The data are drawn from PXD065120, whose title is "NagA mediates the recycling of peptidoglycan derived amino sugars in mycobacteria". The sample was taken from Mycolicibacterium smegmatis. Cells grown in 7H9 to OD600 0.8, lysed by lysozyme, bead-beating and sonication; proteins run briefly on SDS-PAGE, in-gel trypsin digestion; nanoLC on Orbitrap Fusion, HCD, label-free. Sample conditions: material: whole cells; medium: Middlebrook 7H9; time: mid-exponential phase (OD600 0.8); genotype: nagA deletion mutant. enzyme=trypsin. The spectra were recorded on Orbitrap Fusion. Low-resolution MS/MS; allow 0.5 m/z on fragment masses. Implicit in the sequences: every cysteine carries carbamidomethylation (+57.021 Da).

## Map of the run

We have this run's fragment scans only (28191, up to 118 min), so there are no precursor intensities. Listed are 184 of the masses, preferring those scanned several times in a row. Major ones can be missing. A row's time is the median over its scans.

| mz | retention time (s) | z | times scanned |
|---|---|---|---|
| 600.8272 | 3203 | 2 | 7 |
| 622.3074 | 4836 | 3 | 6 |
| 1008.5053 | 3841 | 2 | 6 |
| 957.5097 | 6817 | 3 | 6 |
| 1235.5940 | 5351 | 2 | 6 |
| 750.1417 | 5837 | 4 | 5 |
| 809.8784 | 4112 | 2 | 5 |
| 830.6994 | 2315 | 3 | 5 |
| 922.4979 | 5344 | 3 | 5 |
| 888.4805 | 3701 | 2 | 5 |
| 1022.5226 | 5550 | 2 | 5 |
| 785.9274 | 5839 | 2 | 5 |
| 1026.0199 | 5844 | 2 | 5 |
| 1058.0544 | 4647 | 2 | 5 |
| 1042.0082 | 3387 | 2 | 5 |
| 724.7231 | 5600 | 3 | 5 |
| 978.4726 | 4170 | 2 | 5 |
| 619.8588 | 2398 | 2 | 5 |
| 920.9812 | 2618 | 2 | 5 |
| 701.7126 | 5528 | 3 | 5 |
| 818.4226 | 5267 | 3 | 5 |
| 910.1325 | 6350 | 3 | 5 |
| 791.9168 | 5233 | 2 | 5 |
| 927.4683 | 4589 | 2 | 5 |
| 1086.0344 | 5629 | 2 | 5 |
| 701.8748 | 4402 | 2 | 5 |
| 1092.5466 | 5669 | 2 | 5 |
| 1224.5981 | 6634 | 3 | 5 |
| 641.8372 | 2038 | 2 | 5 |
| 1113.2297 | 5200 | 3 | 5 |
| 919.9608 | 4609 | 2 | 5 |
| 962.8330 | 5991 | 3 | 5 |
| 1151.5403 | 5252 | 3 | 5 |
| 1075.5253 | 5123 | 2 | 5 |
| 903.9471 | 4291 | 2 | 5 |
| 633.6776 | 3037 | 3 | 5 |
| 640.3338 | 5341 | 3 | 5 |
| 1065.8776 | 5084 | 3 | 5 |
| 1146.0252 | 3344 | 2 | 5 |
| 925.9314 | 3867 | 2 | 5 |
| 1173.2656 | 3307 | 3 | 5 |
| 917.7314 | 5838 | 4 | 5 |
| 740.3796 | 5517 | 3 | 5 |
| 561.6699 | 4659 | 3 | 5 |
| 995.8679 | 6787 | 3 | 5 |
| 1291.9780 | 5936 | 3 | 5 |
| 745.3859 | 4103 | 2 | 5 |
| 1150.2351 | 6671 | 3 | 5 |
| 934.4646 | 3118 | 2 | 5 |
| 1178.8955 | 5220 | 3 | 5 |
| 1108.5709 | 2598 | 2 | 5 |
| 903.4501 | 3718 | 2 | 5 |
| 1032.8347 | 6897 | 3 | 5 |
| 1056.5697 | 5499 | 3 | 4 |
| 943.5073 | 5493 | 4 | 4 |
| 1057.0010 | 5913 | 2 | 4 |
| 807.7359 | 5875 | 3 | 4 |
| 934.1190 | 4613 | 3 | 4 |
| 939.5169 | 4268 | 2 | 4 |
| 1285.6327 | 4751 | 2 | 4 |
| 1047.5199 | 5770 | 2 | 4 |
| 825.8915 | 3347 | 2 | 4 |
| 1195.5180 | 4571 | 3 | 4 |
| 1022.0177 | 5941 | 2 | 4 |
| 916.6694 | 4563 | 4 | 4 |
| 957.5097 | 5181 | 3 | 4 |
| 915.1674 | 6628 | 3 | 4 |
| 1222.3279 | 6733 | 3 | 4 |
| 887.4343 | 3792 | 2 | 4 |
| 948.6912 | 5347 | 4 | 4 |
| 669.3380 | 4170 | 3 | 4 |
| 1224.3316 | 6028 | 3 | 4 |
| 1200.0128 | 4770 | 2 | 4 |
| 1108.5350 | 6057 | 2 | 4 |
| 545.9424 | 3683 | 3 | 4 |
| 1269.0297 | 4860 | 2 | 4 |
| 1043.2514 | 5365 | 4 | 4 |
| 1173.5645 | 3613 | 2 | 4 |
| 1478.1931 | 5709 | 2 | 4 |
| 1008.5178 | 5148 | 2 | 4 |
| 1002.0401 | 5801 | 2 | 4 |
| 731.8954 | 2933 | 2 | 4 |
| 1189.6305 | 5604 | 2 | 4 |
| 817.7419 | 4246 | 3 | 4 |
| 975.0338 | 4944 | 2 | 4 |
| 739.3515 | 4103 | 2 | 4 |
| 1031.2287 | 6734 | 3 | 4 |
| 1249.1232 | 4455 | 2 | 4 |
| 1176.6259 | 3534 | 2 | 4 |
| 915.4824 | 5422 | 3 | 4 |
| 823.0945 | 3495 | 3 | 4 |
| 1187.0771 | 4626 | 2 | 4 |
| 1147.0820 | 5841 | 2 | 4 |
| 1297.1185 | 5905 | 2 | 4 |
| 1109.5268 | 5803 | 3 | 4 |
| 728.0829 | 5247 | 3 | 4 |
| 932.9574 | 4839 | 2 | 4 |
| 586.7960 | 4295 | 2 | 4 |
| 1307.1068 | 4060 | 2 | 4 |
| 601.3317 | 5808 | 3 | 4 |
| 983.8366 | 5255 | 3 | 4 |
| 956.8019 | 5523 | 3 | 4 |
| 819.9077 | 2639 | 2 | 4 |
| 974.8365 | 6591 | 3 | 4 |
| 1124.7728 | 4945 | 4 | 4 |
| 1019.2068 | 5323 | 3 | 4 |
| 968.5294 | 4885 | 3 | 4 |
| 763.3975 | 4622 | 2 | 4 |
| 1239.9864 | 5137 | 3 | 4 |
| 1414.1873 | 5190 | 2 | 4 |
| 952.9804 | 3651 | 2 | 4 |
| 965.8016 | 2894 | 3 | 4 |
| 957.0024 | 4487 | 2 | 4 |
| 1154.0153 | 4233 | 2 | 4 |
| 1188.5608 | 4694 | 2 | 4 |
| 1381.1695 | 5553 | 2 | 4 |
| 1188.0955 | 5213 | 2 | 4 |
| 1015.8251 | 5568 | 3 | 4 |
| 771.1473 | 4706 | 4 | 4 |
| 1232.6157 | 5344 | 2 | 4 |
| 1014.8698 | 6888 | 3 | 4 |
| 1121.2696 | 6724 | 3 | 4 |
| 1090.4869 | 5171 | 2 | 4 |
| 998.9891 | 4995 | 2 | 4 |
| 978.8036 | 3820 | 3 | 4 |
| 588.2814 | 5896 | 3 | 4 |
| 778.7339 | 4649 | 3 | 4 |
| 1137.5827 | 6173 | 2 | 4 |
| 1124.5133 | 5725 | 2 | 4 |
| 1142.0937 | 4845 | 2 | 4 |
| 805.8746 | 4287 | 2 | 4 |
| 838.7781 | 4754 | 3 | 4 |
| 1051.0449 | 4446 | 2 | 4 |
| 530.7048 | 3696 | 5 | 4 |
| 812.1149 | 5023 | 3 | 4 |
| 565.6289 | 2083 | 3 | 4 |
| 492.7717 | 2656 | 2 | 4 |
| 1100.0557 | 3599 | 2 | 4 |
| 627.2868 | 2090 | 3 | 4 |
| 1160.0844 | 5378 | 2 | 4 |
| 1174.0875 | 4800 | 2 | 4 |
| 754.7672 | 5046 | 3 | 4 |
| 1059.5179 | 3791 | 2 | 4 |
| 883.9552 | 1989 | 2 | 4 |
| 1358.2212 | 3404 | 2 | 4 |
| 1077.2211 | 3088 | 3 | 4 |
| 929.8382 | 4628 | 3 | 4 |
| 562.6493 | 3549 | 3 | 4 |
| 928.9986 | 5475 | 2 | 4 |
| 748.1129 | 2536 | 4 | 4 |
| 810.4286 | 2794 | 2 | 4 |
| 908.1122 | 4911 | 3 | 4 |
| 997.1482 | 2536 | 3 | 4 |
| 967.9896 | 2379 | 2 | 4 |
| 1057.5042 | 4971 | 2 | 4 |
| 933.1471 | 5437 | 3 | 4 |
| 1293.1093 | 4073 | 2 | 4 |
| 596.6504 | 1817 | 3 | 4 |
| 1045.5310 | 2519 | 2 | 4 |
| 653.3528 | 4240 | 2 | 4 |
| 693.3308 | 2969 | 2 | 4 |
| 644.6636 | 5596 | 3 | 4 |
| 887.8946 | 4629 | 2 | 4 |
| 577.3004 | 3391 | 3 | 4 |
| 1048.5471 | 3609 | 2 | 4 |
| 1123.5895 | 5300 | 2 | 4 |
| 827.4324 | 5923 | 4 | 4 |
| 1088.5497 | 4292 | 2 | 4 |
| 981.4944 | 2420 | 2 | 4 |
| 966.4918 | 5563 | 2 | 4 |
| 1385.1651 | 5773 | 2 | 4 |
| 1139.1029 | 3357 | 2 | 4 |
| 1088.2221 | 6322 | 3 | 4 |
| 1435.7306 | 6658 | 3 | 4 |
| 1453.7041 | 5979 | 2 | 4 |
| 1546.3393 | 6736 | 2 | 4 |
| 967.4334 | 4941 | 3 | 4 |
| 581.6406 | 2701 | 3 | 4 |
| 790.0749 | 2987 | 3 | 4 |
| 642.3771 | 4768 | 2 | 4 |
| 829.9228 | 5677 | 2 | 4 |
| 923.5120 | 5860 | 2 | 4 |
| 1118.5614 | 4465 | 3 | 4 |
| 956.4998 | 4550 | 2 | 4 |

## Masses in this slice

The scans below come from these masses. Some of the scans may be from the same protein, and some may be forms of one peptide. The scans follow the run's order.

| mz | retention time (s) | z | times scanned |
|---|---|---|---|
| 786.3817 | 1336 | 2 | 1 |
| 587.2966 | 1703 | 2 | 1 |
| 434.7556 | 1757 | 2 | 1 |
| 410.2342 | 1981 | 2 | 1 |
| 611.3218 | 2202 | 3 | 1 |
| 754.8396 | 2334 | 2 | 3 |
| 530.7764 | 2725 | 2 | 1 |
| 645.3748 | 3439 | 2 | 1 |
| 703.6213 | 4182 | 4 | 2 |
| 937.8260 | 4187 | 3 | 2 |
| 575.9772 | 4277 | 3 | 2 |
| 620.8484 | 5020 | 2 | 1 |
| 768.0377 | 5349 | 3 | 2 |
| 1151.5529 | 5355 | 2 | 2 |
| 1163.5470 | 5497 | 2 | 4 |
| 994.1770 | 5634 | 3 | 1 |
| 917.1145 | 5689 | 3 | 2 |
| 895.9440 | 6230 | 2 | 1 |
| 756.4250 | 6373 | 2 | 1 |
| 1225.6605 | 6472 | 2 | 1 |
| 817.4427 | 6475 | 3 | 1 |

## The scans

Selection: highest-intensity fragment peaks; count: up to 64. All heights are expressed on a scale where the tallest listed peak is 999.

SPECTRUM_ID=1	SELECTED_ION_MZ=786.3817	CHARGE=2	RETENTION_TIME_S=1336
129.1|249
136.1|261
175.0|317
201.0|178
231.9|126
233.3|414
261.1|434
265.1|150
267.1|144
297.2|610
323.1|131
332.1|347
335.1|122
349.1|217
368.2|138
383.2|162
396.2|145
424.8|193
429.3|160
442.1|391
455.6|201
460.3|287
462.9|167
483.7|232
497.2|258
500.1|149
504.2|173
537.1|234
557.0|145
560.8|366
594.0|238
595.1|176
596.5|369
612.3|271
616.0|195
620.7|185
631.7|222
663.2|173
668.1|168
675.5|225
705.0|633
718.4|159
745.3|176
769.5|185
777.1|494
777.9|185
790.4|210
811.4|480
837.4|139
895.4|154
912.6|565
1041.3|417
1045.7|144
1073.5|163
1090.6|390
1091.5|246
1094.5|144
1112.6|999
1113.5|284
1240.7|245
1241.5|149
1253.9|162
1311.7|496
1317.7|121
Proposed peptide: YPAQAETSQGVGAHR, 0.99
Source protein: Oxidoreductase, 2OG-Fe(II) oxygenase family protein (MSMEG_0414, A0QPI9)
Marked peaks:
* 175.0 = y1+
* 233.3 = a2+
* 261.1 = b2+
* 332.1 = b3+
* 383.2 = y3+
* 460.3 = b4+
* 557.0 = y11++
* 596.5 = y6+
* 705.0 = y14++
* 777.1 = precursor-H2O++
* 811.4 = y8+
* 912.6 = y9+
* 1041.3 = y10+
* 1112.6 = y11+
* 1113.5 = y11+ 13C
* 1240.7 = y12+
* 1241.5 = y12+ 13C
* 1311.7 = y13+

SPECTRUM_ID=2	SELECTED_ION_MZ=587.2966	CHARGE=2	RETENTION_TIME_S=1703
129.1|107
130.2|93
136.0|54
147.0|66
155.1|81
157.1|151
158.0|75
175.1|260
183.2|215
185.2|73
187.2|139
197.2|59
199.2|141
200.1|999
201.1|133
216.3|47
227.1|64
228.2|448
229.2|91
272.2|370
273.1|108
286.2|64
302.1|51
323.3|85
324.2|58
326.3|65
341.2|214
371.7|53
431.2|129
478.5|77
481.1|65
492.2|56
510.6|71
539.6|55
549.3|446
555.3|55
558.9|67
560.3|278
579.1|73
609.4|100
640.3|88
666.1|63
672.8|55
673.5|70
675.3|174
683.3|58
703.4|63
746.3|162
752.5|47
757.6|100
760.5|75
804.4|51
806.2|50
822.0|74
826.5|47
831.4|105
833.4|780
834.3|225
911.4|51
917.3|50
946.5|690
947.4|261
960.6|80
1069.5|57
Proposed peptide: NLISADEQQR, 0.99
Source protein: ThiF family protein (MSMEG_2198, A0QUG4)
Marked peaks:
* 157.1 = y1-H2O+
* 175.1 = y1+
* 200.1 = a2+
* 228.2 = b2+
* 286.2 = y2-NH3+
* 323.3 = b3-H2O+
* 341.2 = b3+
* 431.2 = y3+
* 560.3 = y4+
* 675.3 = y5+
* 746.3 = y6+
* 833.4 = y7+
* 834.3 = y7+ 13C
* 946.5 = y8+
* 947.4 = y8+ 13C

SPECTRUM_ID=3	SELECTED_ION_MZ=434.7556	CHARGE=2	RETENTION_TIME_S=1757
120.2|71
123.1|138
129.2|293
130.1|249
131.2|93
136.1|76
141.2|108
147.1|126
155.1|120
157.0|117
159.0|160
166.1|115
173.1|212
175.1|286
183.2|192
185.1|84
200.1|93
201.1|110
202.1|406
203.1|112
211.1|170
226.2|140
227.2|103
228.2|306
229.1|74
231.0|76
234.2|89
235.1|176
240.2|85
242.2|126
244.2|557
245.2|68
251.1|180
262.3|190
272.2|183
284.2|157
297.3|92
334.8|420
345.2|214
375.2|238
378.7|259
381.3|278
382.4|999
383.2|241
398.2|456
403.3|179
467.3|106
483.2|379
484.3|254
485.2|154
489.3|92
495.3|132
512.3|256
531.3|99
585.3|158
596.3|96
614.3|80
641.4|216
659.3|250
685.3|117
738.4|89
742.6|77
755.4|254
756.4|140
Proposed peptide: INFIHPK, 0.99
Source protein: Methylmalonyl CoA epimerase (MSMEI_4794, I7G6C1)
Marked peaks:
* 120.2 = imm(F)
* 147.1 = y1+
* 200.1 = a2+
* 211.1 = b2-NH3+
* 226.2 = y2-H2O+
* 228.2 = b2+
* 244.2 = y2+
* 375.2 = b3+
* 381.3 = y3+
* 641.4 = y5+
* 738.4 = y6-NH3+
* 755.4 = y6+
* 756.4 = y6+ 13C

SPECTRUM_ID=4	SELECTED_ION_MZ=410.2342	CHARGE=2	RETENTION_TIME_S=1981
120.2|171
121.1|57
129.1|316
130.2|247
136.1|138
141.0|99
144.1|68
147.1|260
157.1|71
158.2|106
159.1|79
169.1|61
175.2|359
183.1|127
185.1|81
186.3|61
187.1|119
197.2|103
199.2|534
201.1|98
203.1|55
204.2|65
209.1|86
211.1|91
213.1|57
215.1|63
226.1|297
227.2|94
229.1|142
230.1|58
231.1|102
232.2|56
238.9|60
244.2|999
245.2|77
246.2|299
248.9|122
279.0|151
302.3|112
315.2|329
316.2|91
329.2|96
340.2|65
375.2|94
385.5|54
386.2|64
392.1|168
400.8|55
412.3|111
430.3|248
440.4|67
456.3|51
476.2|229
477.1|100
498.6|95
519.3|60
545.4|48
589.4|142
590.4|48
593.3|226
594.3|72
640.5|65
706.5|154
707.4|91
Proposed peptide: LLYDAPK, 0.99
Source protein: Methylmalonyl CoA epimerase (MSMEI_4794, I7G6C1)
Marked peaks:
* 129.1 = y1-H2O+
* 136.1 = imm(Y)
* 147.1 = y1+
* 199.2 = a2+
* 209.1 = b2-H2O+
* 226.1 = y2-H2O+
* 244.2 = y2+
* 315.2 = y3+
* 412.3 = y4-H2O+
* 430.3 = y4+
* 593.3 = y5+
* 594.3 = y5+ 13C
* 706.5 = y6+
* 707.4 = y6+ 13C

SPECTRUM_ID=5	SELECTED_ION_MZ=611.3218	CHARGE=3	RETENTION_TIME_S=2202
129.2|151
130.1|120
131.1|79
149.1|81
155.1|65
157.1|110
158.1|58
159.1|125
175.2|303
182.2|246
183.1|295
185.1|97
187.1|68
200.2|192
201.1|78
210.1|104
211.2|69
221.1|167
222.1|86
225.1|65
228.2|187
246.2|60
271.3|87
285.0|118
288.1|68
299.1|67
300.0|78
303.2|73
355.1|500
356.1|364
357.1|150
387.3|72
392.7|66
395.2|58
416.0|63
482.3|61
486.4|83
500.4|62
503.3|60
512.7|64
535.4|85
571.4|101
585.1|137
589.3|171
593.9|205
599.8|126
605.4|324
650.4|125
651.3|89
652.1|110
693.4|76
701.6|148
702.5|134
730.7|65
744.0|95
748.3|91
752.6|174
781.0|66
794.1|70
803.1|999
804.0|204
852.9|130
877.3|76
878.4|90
Proposed peptide: QVTTTDRDESQALVLR, 0.99
Source protein: ThiF family protein (MSMEG_2198, A0QUG4)
Marked peaks:
* 157.1 = y1-H2O+
* 175.2 = y1+
* 200.2 = a2+
* 210.1 = b2-H2O+
* 228.2 = b2+
* 271.3 = y2-NH3+
* 288.1 = y2+
* 387.3 = y3+
* 482.3 = y4-H2O+
* 500.4 = y4+
* 503.3 = a5+
* 571.4 = y5+
* 593.9 = y10++
* 605.4 = precursor-H2O+++
* 752.6 = y13++
* 803.1 = y14++
* 852.9 = y15++

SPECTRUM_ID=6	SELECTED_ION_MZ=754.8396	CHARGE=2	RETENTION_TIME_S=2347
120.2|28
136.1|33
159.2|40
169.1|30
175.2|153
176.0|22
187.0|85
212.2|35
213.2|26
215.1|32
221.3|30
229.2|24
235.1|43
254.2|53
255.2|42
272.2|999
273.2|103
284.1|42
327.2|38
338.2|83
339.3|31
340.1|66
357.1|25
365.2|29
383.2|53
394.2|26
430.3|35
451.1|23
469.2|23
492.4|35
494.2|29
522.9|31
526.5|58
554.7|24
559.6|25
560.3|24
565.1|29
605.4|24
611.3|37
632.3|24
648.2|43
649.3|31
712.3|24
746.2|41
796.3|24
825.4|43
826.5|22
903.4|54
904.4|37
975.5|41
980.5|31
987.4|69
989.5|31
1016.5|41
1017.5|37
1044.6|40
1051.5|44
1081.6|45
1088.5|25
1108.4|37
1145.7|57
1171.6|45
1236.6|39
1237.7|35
Proposed peptide: EGITGPELM(ox)DQM(ox)R, 0.99
Source protein: Thioredoxin reductase (trxB, I7FW12)
Marked peaks:
* 159.2 = a2+
* 169.1 = b2-H2O+
* 175.2 = y1+
* 187.0 = b2+
* 272.2 = a3+
* 383.2 = b4-H2O+
* 430.3 = a5+
* 565.1 = y4+
* 712.3 = y5+
* 825.4 = y6+
* 826.5 = y6+ 13C
* 1051.5 = y8+
* 1108.4 = y9+

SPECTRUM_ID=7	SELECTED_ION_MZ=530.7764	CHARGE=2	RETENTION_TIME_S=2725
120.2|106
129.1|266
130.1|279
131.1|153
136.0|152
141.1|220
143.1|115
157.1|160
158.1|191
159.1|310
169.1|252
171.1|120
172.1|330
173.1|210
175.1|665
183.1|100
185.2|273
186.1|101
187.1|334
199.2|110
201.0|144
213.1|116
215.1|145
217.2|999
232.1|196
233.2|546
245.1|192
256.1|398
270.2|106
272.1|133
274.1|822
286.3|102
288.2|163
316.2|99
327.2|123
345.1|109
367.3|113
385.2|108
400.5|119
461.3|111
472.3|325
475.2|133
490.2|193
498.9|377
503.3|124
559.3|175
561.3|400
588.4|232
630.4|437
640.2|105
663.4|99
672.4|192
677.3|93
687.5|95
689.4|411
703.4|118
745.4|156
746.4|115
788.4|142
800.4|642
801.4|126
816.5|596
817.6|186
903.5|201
Proposed peptide: MIADAGIDVR, 0.99
Source protein: arsenate reductase (glutathione/glutaredoxin) (MSMEI_5279, I7GE44)
Marked peaks:
* 157.1 = y1-H2O+
* 158.1 = y1-NH3+
* 175.1 = y1+
* 217.2 = a2+
* 245.1 = b2+
* 256.1 = y2-H2O+
* 274.1 = y2+
* 288.2 = a3+
* 316.2 = b3+
* 559.3 = y5+ or b6+
* 630.4 = y6+
* 672.4 = b7+
* 745.4 = y7+
* 816.5 = y8+
* 817.6 = y8+ 13C

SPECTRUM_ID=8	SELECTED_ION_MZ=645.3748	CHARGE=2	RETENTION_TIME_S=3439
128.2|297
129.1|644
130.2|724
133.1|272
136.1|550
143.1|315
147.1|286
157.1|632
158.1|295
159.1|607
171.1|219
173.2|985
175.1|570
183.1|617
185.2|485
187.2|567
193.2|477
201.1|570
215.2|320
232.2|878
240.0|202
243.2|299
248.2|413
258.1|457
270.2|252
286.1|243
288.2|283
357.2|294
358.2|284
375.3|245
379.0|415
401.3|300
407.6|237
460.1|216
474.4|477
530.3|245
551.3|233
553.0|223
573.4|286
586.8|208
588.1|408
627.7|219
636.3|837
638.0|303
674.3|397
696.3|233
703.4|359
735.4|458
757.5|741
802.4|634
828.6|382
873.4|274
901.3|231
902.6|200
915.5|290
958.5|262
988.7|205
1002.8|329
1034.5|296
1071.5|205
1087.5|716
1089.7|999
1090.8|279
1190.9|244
Proposed peptide: VTSSSALAVVSIR, 0.99
Source protein: ThiF family protein (MSMEG_2198, A0QUG4)
Marked peaks:
* 157.1 = y1-H2O+
* 173.2 = a2+
* 175.1 = y1+
* 183.1 = b2-H2O+
* 201.1 = b2+
* 270.2 = b3-H2O+
* 288.2 = b3+ or y2+
* 357.2 = b4-H2O+
* 375.3 = y3+ or b4+
* 474.4 = y4+
* 573.4 = y5+
* 586.8 = y12-H2O++
* 636.3 = precursor-H2O++
* 757.5 = y7+
* 828.6 = y8+
* 915.5 = b10+ or y9+
* 1002.8 = y10+
* 1089.7 = y11+
* 1090.8 = y11+ 13C

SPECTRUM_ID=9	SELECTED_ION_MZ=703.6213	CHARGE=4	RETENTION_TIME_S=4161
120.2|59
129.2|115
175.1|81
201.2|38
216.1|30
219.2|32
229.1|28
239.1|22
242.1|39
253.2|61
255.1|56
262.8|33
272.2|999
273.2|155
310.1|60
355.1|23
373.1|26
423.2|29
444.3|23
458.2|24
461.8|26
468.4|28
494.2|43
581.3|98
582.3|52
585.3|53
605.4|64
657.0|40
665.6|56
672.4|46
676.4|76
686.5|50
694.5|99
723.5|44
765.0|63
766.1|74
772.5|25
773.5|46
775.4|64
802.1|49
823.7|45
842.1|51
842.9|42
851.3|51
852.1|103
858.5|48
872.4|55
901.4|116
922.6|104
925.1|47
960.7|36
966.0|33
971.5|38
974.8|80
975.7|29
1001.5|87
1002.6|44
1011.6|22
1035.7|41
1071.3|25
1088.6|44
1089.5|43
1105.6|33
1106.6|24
Proposed peptide: LRDTVTGEESKLDVTGVFVAIGHDPR, 0.99
Source protein: Thioredoxin reductase (trxB, I7FW12)
Marked peaks:
* 120.2 = imm(F)
* 175.1 = y1+
* 253.2 = b2-NH3+
* 255.1 = y2-NH3+
* 272.2 = y2+
* 581.3 = y5+
* 585.3 = b5+
* 676.4 = y6-H2O+
* 686.5 = b6+
* 694.5 = y6+
* 772.5 = b14++
* 872.4 = b8+
* 901.4 = b17++
* 1001.5 = b9+
* 1002.6 = b9+ 13C
* 1011.6 = y9+
* 1088.6 = b10+

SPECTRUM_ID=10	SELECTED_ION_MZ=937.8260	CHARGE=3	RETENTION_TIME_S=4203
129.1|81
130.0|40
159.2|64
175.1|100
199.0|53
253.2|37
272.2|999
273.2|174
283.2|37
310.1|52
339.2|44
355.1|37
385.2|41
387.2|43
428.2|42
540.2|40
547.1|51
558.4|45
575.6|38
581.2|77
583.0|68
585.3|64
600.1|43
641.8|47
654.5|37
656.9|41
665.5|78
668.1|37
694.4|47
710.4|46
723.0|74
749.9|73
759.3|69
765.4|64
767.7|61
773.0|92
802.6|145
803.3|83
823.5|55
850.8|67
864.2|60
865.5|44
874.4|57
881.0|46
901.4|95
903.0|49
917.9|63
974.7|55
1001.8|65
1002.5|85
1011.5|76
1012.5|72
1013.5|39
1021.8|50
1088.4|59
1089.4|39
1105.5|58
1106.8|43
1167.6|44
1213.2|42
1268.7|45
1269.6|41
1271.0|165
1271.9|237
Same neutral mass as scan 9, at another charge. Shared peaks include that scan's b5+, b10+, b17++, y1+, y2+, y5+, y6+ and y9+.
Proposed peptide: LRDTVTGEESKLDVTGVFVAIGHDPR, 0.99
Source protein: Thioredoxin reductase (trxB, I7FW12)
Marked peaks:
* 175.1 = y1+
* 272.2 = y2+
* 385.2 = b3+
* 387.2 = y3+
* 581.2 = y5+
* 585.3 = b5+
* 694.4 = y6+
* 723.0 = b13++
* 765.4 = y7+
* 901.4 = b17++
* 974.7 = b18++
* 1011.5 = y9+
* 1088.4 = b10+
* 1089.4 = b10+ 13C
* 1167.6 = y11+
* 1213.2 = b23++
* 1268.7 = y12+
* 1269.6 = y12+ 13C
* 1271.0 = b24++
* 1271.9 = y24++

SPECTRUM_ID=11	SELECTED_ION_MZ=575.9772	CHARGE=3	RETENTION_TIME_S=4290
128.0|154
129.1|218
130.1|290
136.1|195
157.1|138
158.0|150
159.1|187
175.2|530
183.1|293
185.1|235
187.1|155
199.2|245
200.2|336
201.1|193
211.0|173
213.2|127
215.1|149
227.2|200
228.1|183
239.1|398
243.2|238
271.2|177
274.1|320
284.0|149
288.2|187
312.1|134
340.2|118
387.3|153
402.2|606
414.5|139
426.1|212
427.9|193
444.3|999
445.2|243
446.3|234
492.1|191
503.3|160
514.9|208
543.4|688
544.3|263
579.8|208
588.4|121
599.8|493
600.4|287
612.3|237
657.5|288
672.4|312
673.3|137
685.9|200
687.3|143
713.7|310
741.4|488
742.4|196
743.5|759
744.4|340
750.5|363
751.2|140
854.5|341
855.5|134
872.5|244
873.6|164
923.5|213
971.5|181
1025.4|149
Proposed peptide: THYPLELEAEVGVIR, 0.99
Source protein: Magnesium chelatase (MSMEG_5512, A0R3L1)
Marked peaks:
* 136.1 = imm(Y)
* 157.1 = y1-H2O+
* 175.2 = y1+
* 239.1 = b2+
* 271.2 = y2-NH3+
* 288.2 = y2+
* 387.3 = y3+
* 402.2 = b3+
* 427.9 = b7++ or y8-H2O++
* 444.3 = y4+
* 445.2 = y4+ 13C
* 543.4 = y5+
* 544.3 = y5+ 13C
* 612.3 = b5+
* 672.4 = y6+
* 673.3 = y6+ 13C
* 741.4 = b6+
* 742.4 = b6+ 13C
* 743.5 = y7+
* 854.5 = b7+
* 855.5 = b7+ 13C
* 872.5 = y8+
* 873.6 = y8+ 13C

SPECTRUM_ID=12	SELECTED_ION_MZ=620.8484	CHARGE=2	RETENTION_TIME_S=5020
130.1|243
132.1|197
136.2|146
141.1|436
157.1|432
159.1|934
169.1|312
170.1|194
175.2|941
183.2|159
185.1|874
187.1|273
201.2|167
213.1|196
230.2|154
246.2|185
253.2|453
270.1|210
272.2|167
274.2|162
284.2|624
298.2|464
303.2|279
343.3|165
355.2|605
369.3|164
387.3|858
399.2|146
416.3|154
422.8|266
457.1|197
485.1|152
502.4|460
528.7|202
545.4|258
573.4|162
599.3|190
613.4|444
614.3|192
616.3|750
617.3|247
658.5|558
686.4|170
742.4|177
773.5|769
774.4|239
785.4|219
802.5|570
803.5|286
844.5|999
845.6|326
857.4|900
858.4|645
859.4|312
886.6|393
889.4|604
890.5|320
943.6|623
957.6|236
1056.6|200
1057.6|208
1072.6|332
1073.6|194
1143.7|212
Proposed peptide: PADAISIADVLR, 0.99
Source protein: Rrf2 family protein (Putative transcriptional regulator) (MSMEG_4974, A0R237)
Marked peaks:
* 141.1 = a2+
* 157.1 = y1-H2O+
* 169.1 = b2+
* 175.2 = y1+
* 270.1 = y2-H2O+
* 284.2 = b3+
* 355.2 = b4+
* 369.3 = y3-H2O+
* 387.3 = y3+
* 502.4 = y4+
* 573.4 = y5+
* 686.4 = y6+
* 773.5 = y7+
* 774.4 = y7+ 13C
* 886.6 = y8+
* 957.6 = y9+
* 1072.6 = y10+
* 1073.6 = y10+ 13C
* 1143.7 = y11+

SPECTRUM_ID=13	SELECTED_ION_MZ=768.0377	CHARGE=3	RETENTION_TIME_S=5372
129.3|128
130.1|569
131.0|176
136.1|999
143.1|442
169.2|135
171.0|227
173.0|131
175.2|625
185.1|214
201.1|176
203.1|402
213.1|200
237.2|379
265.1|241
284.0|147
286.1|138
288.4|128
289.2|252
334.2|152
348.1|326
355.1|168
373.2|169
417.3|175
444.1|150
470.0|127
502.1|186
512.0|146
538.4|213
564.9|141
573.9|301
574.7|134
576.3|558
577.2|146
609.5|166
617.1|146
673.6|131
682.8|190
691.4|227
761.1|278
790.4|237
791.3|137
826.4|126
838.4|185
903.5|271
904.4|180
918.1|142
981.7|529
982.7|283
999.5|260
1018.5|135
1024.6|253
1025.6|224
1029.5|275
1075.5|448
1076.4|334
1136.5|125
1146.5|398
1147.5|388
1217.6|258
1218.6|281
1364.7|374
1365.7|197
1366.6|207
Proposed peptide: TTYTSLDGVFAAGDLVDHTYR, 0.99
Source protein: Thioredoxin reductase (trxB, I7FW12)
Marked peaks:
* 136.1 = imm(Y)
* 175.2 = y1+
* 185.1 = b2-H2O+
* 203.1 = b2+
* 538.4 = y9++
* 564.9 = y10-H2O++
* 573.9 = y10++
* 576.3 = y4+
* 577.2 = y4+ 13C
* 609.5 = y11++
* 682.8 = y12++
* 691.4 = y5+ or b14-H2O++
* 761.1 = y14++
* 790.4 = y6+
* 791.3 = y6+ 13C
* 903.5 = y7+
* 904.4 = y7+ 13C
* 1018.5 = y8+
* 1075.5 = y9+
* 1076.4 = y9+ 13C
* 1146.5 = y10+
* 1217.6 = y11+
* 1364.7 = y12+
* 1365.7 = y12+ 13C

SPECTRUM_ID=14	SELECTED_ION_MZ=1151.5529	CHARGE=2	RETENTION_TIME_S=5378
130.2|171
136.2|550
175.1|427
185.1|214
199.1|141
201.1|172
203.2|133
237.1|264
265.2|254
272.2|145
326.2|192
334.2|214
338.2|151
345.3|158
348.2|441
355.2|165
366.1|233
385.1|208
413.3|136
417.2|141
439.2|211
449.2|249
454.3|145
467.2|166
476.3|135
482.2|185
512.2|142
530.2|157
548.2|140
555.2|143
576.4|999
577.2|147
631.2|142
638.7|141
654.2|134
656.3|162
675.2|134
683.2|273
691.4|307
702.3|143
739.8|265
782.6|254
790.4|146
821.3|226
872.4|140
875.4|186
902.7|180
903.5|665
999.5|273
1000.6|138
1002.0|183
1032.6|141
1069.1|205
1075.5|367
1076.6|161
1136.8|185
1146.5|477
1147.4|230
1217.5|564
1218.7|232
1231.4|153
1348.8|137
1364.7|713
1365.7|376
Same neutral mass as scan 13, at another charge and at about the same time. The peaks in common include scan 13's b2+, y4+, y6+, y7+, y9+, y10+, y11+ and y12+.
Proposed peptide: TTYTSLDGVFAAGDLVDHTYR, 0.99
Source protein: Thioredoxin reductase (trxB, I7FW12)
Marked peaks:
* 136.2 = imm(Y)
* 175.1 = y1+ or a2+
* 185.1 = b2-H2O+
* 203.2 = b2+
* 338.2 = y2+ or a3+
* 348.2 = b3-H2O+
* 366.1 = b3+
* 439.2 = y3+
* 449.2 = b4-H2O+
* 467.2 = b4+
* 576.4 = y4+
* 577.2 = y4+ 13C
* 691.4 = y5+
* 790.4 = y6+
* 903.5 = y7+
* 1075.5 = y9+
* 1076.6 = y9+ 13C
* 1146.5 = y10+
* 1147.4 = y10+ 13C
* 1217.5 = y11+
* 1218.7 = y11+ 13C
* 1364.7 = y12+
* 1365.7 = y12+ 13C

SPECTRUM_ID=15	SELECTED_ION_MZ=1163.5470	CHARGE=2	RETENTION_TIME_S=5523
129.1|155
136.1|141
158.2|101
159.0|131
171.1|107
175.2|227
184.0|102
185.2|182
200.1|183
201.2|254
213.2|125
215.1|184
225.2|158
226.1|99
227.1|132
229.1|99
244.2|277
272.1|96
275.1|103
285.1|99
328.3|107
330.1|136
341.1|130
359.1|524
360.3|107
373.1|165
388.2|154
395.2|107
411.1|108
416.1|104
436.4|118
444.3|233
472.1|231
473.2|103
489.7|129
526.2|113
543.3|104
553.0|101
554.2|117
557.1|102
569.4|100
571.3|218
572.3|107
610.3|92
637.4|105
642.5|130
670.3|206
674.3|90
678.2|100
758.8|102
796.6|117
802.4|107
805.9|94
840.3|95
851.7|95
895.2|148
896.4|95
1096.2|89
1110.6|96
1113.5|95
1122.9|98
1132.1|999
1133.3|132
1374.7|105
Proposed peptide: DQDIVVVGGGDSAM(ox)EEATFLTR, 0.90
Source protein: Thioredoxin reductase (trxB, I7FW12)
Marked peaks:
* 158.2 = y1-NH3+
* 175.2 = y1+
* 227.1 = b2-NH3+
* 244.2 = b2+
* 341.1 = b3-H2O+
* 359.1 = b3+
* 360.3 = b3+ 13C
* 444.3 = a4+
* 472.1 = b4+
* 543.3 = a5+
* 554.2 = b5-NH3+
* 571.3 = b5+
* 572.3 = b5+ 13C
* 637.4 = y5+
* 642.5 = a6+
* 670.3 = b6+
* 1113.5 = y9+

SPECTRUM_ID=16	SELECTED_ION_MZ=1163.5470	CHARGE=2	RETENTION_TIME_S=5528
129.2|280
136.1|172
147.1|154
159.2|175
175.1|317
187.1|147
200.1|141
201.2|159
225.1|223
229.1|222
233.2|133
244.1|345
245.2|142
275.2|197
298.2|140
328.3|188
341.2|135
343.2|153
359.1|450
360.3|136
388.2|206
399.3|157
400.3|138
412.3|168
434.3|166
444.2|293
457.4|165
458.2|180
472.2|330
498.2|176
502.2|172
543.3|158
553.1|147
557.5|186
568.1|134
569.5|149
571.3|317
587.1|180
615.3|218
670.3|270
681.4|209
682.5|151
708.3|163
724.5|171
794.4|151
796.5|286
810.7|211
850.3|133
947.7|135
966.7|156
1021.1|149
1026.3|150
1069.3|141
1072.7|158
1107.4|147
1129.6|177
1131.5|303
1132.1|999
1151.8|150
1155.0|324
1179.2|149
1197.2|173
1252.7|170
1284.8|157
Same precursor as scan 15 and at about the same time. Shared peaks include that scan's b2+, b3+, b4+, b5+, b6+ and y1+.
Proposed peptide: DQDIVVVGGGDSAM(ox)EEATFLTR, 0.90
Source protein: Thioredoxin reductase (trxB, I7FW12)
Marked peaks:
* 175.1 = y1+
* 244.1 = b2+
* 359.1 = b3+
* 360.3 = b3+ 13C
* 444.2 = a4+
* 472.2 = b4+
* 543.3 = a5+
* 571.3 = b5+
* 670.3 = b6+
* 708.3 = y6+
* 1155.0 = precursor-H2O++

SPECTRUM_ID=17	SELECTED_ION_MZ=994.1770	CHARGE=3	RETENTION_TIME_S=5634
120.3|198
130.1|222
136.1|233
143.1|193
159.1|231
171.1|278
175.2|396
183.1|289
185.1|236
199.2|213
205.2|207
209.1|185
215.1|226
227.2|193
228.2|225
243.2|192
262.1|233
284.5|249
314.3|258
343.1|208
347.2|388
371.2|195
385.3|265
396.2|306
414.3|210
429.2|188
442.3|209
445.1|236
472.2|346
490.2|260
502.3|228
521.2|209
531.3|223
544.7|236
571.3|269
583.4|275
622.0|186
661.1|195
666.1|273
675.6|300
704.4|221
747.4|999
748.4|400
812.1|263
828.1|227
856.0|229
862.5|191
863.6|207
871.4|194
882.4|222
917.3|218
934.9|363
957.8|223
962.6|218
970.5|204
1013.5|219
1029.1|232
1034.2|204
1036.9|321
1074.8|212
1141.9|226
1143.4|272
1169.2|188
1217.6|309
Proposed peptide: FGGIDVVVANAGVASYGSVQQVDPEAFKR, 0.90
Source protein: Short-chain dehydrogenase/reductase SDR (MSMEI_4090, I7FPA9)
Marked peaks:
* 136.1 = imm(Y)
* 175.2 = y1+
* 205.2 = b2+
* 262.1 = b3+
* 347.2 = a4+
* 472.2 = b5-H2O+
* 490.2 = b5+
* 521.2 = y4+
* 571.3 = b6-H2O+ or y15+++
* 747.4 = y6+
* 748.4 = y6+ 13C
* 856.0 = y15++
* 862.5 = y7+
* 882.4 = b19++ or y16-H2O++
* 1217.6 = y10+

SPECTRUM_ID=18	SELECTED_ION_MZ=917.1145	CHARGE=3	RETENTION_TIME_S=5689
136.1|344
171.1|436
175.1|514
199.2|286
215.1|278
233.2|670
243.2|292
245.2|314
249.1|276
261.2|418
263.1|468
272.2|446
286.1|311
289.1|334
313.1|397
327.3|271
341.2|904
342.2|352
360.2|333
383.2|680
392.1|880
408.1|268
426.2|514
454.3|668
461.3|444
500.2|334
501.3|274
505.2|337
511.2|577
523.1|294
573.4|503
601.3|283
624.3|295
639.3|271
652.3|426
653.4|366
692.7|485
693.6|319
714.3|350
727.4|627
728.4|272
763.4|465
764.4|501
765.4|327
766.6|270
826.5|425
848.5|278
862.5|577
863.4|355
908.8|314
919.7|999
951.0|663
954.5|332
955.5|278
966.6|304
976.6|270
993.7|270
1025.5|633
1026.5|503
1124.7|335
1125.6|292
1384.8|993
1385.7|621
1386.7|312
Proposed peptide: FIM(ox)DEIFPGGELPYVAQVSEHAQR, 0.99
Source protein: Mycolic acid synthase (mmaA2, I7G9W3)
Marked peaks:
* 136.1 = imm(Y)
* 175.1 = y1+
* 233.2 = a2+
* 243.2 = b2-H2O+
* 261.2 = b2+
* 408.1 = b3+
* 500.2 = y13+++
* 511.2 = y4+
* 523.1 = b4+
* 624.3 = a5+
* 652.3 = b5+
* 692.7 = y12++
* 727.4 = y6+
* 728.4 = y6+ 13C
* 826.5 = y7+
* 919.7 = y17++
* 954.5 = y8+
* 1025.5 = y9+
* 1026.5 = y9+ 13C
* 1124.7 = y10+
* 1125.6 = y10+ 13C
* 1384.8 = y12+
* 1385.7 = y12+ 13C

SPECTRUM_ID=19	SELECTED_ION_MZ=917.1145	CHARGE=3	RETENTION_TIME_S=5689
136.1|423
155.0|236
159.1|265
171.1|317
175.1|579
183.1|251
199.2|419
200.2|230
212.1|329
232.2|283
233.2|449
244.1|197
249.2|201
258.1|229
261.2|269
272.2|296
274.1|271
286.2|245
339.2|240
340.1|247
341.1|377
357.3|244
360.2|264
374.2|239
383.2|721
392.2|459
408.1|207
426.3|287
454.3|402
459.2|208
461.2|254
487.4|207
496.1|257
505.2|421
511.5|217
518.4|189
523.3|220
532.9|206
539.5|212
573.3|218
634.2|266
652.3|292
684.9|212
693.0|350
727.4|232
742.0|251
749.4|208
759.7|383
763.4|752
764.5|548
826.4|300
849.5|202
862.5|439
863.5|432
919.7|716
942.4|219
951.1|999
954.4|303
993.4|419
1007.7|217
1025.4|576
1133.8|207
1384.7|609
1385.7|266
The same precursor as scan 18 and at about the same time. The peaks in common include scan 18's y1+, y6+, y7+, y8+, y9+, y12+, y12++ and y17++.
Proposed peptide: FIM(ox)DEIFPGGELPYVAQVSEHAQR, 0.99
Source protein: Mycolic acid synthase (mmaA2, I7G9W3)
Marked peaks:
* 136.1 = imm(Y)
* 175.1 = y1+
* 233.2 = a2+
* 261.2 = b2+
* 286.2 = y2-NH3+
* 357.3 = y3-NH3+
* 374.2 = y3+
* 408.1 = b3+
* 505.2 = b4-H2O+ or b8++
* 523.3 = b4+
* 634.2 = b5-H2O+
* 652.3 = b5+
* 693.0 = y12++
* 727.4 = y6+
* 749.4 = y13++
* 826.4 = y7+
* 919.7 = y17++
* 954.4 = y8+
* 993.4 = y18++
* 1025.4 = y9+
* 1384.7 = y12+
* 1385.7 = y12+ 13C

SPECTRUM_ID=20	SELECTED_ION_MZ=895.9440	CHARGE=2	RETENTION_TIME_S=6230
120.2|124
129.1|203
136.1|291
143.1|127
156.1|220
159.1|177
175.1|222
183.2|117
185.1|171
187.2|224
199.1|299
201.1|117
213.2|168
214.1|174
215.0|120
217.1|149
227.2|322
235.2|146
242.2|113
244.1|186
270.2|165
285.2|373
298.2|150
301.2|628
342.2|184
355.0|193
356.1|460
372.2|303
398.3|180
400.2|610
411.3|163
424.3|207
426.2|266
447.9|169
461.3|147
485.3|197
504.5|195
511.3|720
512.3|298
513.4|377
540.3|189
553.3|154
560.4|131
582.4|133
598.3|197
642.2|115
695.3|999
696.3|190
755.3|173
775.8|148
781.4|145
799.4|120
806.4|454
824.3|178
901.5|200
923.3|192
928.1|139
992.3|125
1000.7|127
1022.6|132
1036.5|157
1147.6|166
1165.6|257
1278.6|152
Proposed peptide: DAGGVLIELVEPSPEEH, 0.99
Source protein: Methylmalonyl CoA epimerase (MSMEI_4794, I7G6C1)
Marked peaks:
* 156.1 = y1+
* 159.1 = a2+
* 187.2 = b2+
* 244.1 = b3+
* 285.2 = y2+
* 301.2 = b4+
* 372.2 = a5+
* 400.2 = b5+
* 485.3 = a6+
* 511.3 = y4+
* 512.3 = y4+ 13C
* 513.4 = b6+
* 598.3 = y5+
* 695.3 = y6+
* 696.3 = y6+ 13C
* 806.4 = y7-H2O+
* 824.3 = y7+
* 923.3 = y8+
* 1036.5 = y9+
* 1147.6 = y10-H2O+
* 1165.6 = y10+
* 1278.6 = y11+

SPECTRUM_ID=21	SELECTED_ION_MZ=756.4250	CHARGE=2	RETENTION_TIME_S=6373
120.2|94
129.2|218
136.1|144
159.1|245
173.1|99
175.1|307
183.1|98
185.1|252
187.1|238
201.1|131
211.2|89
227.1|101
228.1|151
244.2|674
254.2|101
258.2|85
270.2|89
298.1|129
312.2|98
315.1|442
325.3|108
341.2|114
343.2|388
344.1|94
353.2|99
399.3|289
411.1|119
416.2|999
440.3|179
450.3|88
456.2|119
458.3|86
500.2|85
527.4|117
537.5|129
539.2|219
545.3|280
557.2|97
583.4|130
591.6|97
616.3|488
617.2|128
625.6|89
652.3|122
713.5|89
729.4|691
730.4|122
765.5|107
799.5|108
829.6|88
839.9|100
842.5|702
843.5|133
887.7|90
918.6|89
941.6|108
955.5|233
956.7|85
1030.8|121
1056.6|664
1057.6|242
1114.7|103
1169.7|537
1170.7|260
Proposed peptide: DAGVLTLLLAEPGSR, 0.99
Source protein: Oxidoreductase, 2OG-Fe(II) oxygenase family protein (MSMEG_0414, A0QPI9)
Marked peaks:
* 159.1 = a2+
* 175.1 = y1+
* 187.1 = b2+
* 244.2 = b3+
* 315.1 = a4+
* 343.2 = b4+
* 416.2 = y4+
* 456.2 = b5+
* 545.3 = y5+
* 557.2 = b6+
* 616.3 = y6+
* 617.2 = y6+ 13C
* 729.4 = y7+
* 730.4 = y7+ 13C
* 765.5 = b8-H2O+
* 842.5 = y8+
* 843.5 = y8+ 13C
* 955.5 = y9+
* 956.7 = y9+ 13C
* 1056.6 = y10+
* 1057.6 = y10+ 13C
* 1169.7 = y11+
* 1170.7 = y11+ 13C

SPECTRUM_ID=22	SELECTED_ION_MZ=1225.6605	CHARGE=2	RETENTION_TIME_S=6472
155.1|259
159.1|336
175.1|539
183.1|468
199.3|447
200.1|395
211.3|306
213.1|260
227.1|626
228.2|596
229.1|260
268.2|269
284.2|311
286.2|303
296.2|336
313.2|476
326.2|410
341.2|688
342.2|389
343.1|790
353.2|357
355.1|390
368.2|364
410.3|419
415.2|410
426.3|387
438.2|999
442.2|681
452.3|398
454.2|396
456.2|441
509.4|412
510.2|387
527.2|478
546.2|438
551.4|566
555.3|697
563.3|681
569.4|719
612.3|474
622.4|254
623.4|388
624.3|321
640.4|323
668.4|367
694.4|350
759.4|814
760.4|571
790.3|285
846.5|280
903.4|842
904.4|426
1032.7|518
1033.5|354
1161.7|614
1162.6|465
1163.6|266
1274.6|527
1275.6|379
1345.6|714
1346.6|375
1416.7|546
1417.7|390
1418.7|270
Proposed peptide: LLGGIDVGPLVAAIEEGSPVTTGER, 0.99
Source protein: Magnesium chelatase (MSMEG_5512, A0R3L1)
Marked peaks:
* 175.1 = y1+
* 199.3 = a2+
* 227.1 = b2+
* 284.2 = b3+
* 341.2 = b4+
* 454.2 = b5+
* 551.4 = b6-H2O+
* 563.3 = y5+
* 569.4 = b6+
* 668.4 = b7+
* 759.4 = y7+
* 846.5 = y8+
* 903.4 = y9+
* 904.4 = y9+ 13C
* 1161.7 = y11+
* 1162.6 = y11+ 13C
* 1274.6 = y12+
* 1275.6 = y12+ 13C
* 1345.6 = y13+
* 1346.6 = y13+ 13C
* 1416.7 = y14+
* 1417.7 = y14+ 13C

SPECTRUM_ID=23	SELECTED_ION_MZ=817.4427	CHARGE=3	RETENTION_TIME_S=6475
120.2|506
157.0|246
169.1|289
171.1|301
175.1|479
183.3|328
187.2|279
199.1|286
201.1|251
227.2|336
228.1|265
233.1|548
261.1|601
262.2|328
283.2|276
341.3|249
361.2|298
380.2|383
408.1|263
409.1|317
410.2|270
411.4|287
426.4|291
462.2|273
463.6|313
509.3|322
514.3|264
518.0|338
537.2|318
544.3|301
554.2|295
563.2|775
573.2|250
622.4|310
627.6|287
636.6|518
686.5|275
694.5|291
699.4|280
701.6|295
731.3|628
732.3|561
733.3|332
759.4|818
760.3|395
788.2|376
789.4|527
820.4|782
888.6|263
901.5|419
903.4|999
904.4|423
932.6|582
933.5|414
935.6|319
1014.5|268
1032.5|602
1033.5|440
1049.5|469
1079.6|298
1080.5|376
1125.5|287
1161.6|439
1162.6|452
Same neutral mass as scan 22, at another charge and at about the same time. The peaks in common include scan 22's b2+, b4+, y1+, y5+, y7+, y9+ and y11+.
Proposed peptide: LLGGIDVGPLVAAIEEGSPVTTGER, 0.90
Source protein: Magnesium chelatase (MSMEG_5512, A0R3L1)
Marked peaks:
* 157.0 = y1-H2O+
* 175.1 = y1+
* 199.1 = a2+
* 227.2 = b2+
* 341.3 = b4+
* 361.2 = y3+
* 380.2 = y7++
* 462.2 = y4+
* 544.3 = b12-H2O++
* 563.2 = y5+
* 759.4 = y7+
* 760.3 = y7+ 13C
* 903.4 = y9+
* 904.4 = y9+ 13C
* 935.6 = b10+
* 1014.5 = y10-H2O+
* 1032.5 = y10+
* 1033.5 = y10+ 13C
* 1161.6 = y11+

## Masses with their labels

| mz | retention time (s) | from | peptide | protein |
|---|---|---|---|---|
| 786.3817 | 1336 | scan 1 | YPAQAETSQGVGAHR | Oxidoreductase, 2OG-Fe(II) oxygenase family protein (A0QPI9) |
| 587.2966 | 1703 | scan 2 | NLISADEQQR | ThiF family protein (A0QUG4) |
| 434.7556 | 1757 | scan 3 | INFIHPK | Methylmalonyl CoA epimerase (I7G6C1) |
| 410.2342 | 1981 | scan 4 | LLYDAPK | Methylmalonyl CoA epimerase (I7G6C1) |
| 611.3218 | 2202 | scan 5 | QVTTTDRDESQALVLR | ThiF family protein (A0QUG4) |
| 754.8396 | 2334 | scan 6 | EGITGPELM(ox)DQM(ox)R | trxB |
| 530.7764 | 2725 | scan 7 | MIADAGIDVR | arsenate reductase (glutathione/glutaredoxin) (I7GE44) |
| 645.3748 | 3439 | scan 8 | VTSSSALAVVSIR | ThiF family protein (A0QUG4) |
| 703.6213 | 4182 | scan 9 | LRDTVTGEESKLDVTGVFVAIGHDPR | trxB |
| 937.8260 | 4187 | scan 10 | LRDTVTGEESKLDVTGVFVAIGHDPR | trxB |
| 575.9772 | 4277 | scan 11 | THYPLELEAEVGVIR | Magnesium chelatase (A0R3L1) |
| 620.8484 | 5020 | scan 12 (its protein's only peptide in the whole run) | PADAISIADVLR | Rrf2 family protein (Putative transcriptional regulator) (A0R237) (rests on one peptide) |
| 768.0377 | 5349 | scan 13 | TTYTSLDGVFAAGDLVDHTYR | trxB |
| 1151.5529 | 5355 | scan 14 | TTYTSLDGVFAAGDLVDHTYR | trxB |
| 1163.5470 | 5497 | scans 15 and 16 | DQDIVVVGGGDSAM(ox)EEATFLTR | trxB |
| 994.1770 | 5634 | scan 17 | FGGIDVVVANAGVASYGSVQQVDPEAFKR | Short-chain dehydrogenase/reductase SDR (I7FPA9) |
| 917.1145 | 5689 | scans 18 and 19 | FIM(ox)DEIFPGGELPYVAQVSEHAQR | mmaA2 |
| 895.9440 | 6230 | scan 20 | DAGGVLIELVEPSPEEH | Methylmalonyl CoA epimerase (I7G6C1) |
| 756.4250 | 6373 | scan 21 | DAGVLTLLLAEPGSR | Oxidoreductase, 2OG-Fe(II) oxygenase family protein (A0QPI9) |
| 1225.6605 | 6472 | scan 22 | LLGGIDVGPLVAAIEEGSPVTTGER | Magnesium chelatase (A0R3L1) |
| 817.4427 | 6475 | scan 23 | LLGGIDVGPLVAAIEEGSPVTTGER | Magnesium chelatase (A0R3L1) |

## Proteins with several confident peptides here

- Scans 1 and 21: 2 peptides of Oxidoreductase, 2OG-Fe(II) oxygenase family protein (MSMEG_0414, A0QPI9). These scans cover residues 195-224 of its 341 residues.
- Scans 2, 5 and 8: 3 peptides of ThiF family protein (MSMEG_2198, A0QUG4). These scans cover residues 107-116, 610-622 and 686-701 of its 723 residues.
- Scans 3, 4 and 20: 3 peptides of Methylmalonyl CoA epimerase (MSMEI_4794, I7G6C1). These scans cover residues 120-126 and 134-157 of its 157 residues.
- Scans 6, 9, 10, 13, 14, 15 and 16: 4 peptides of Thioredoxin reductase (trxB, I7FW12). These scans cover residues 59-71, 147-168, 220-245 and 267-287 of its 311 residues.
- Scans 11, 22 and 23: 2 peptides of Magnesium chelatase (MSMEG_5512, A0R3L1). These scans cover residues 252-266 and 377-401 of its 461 residues.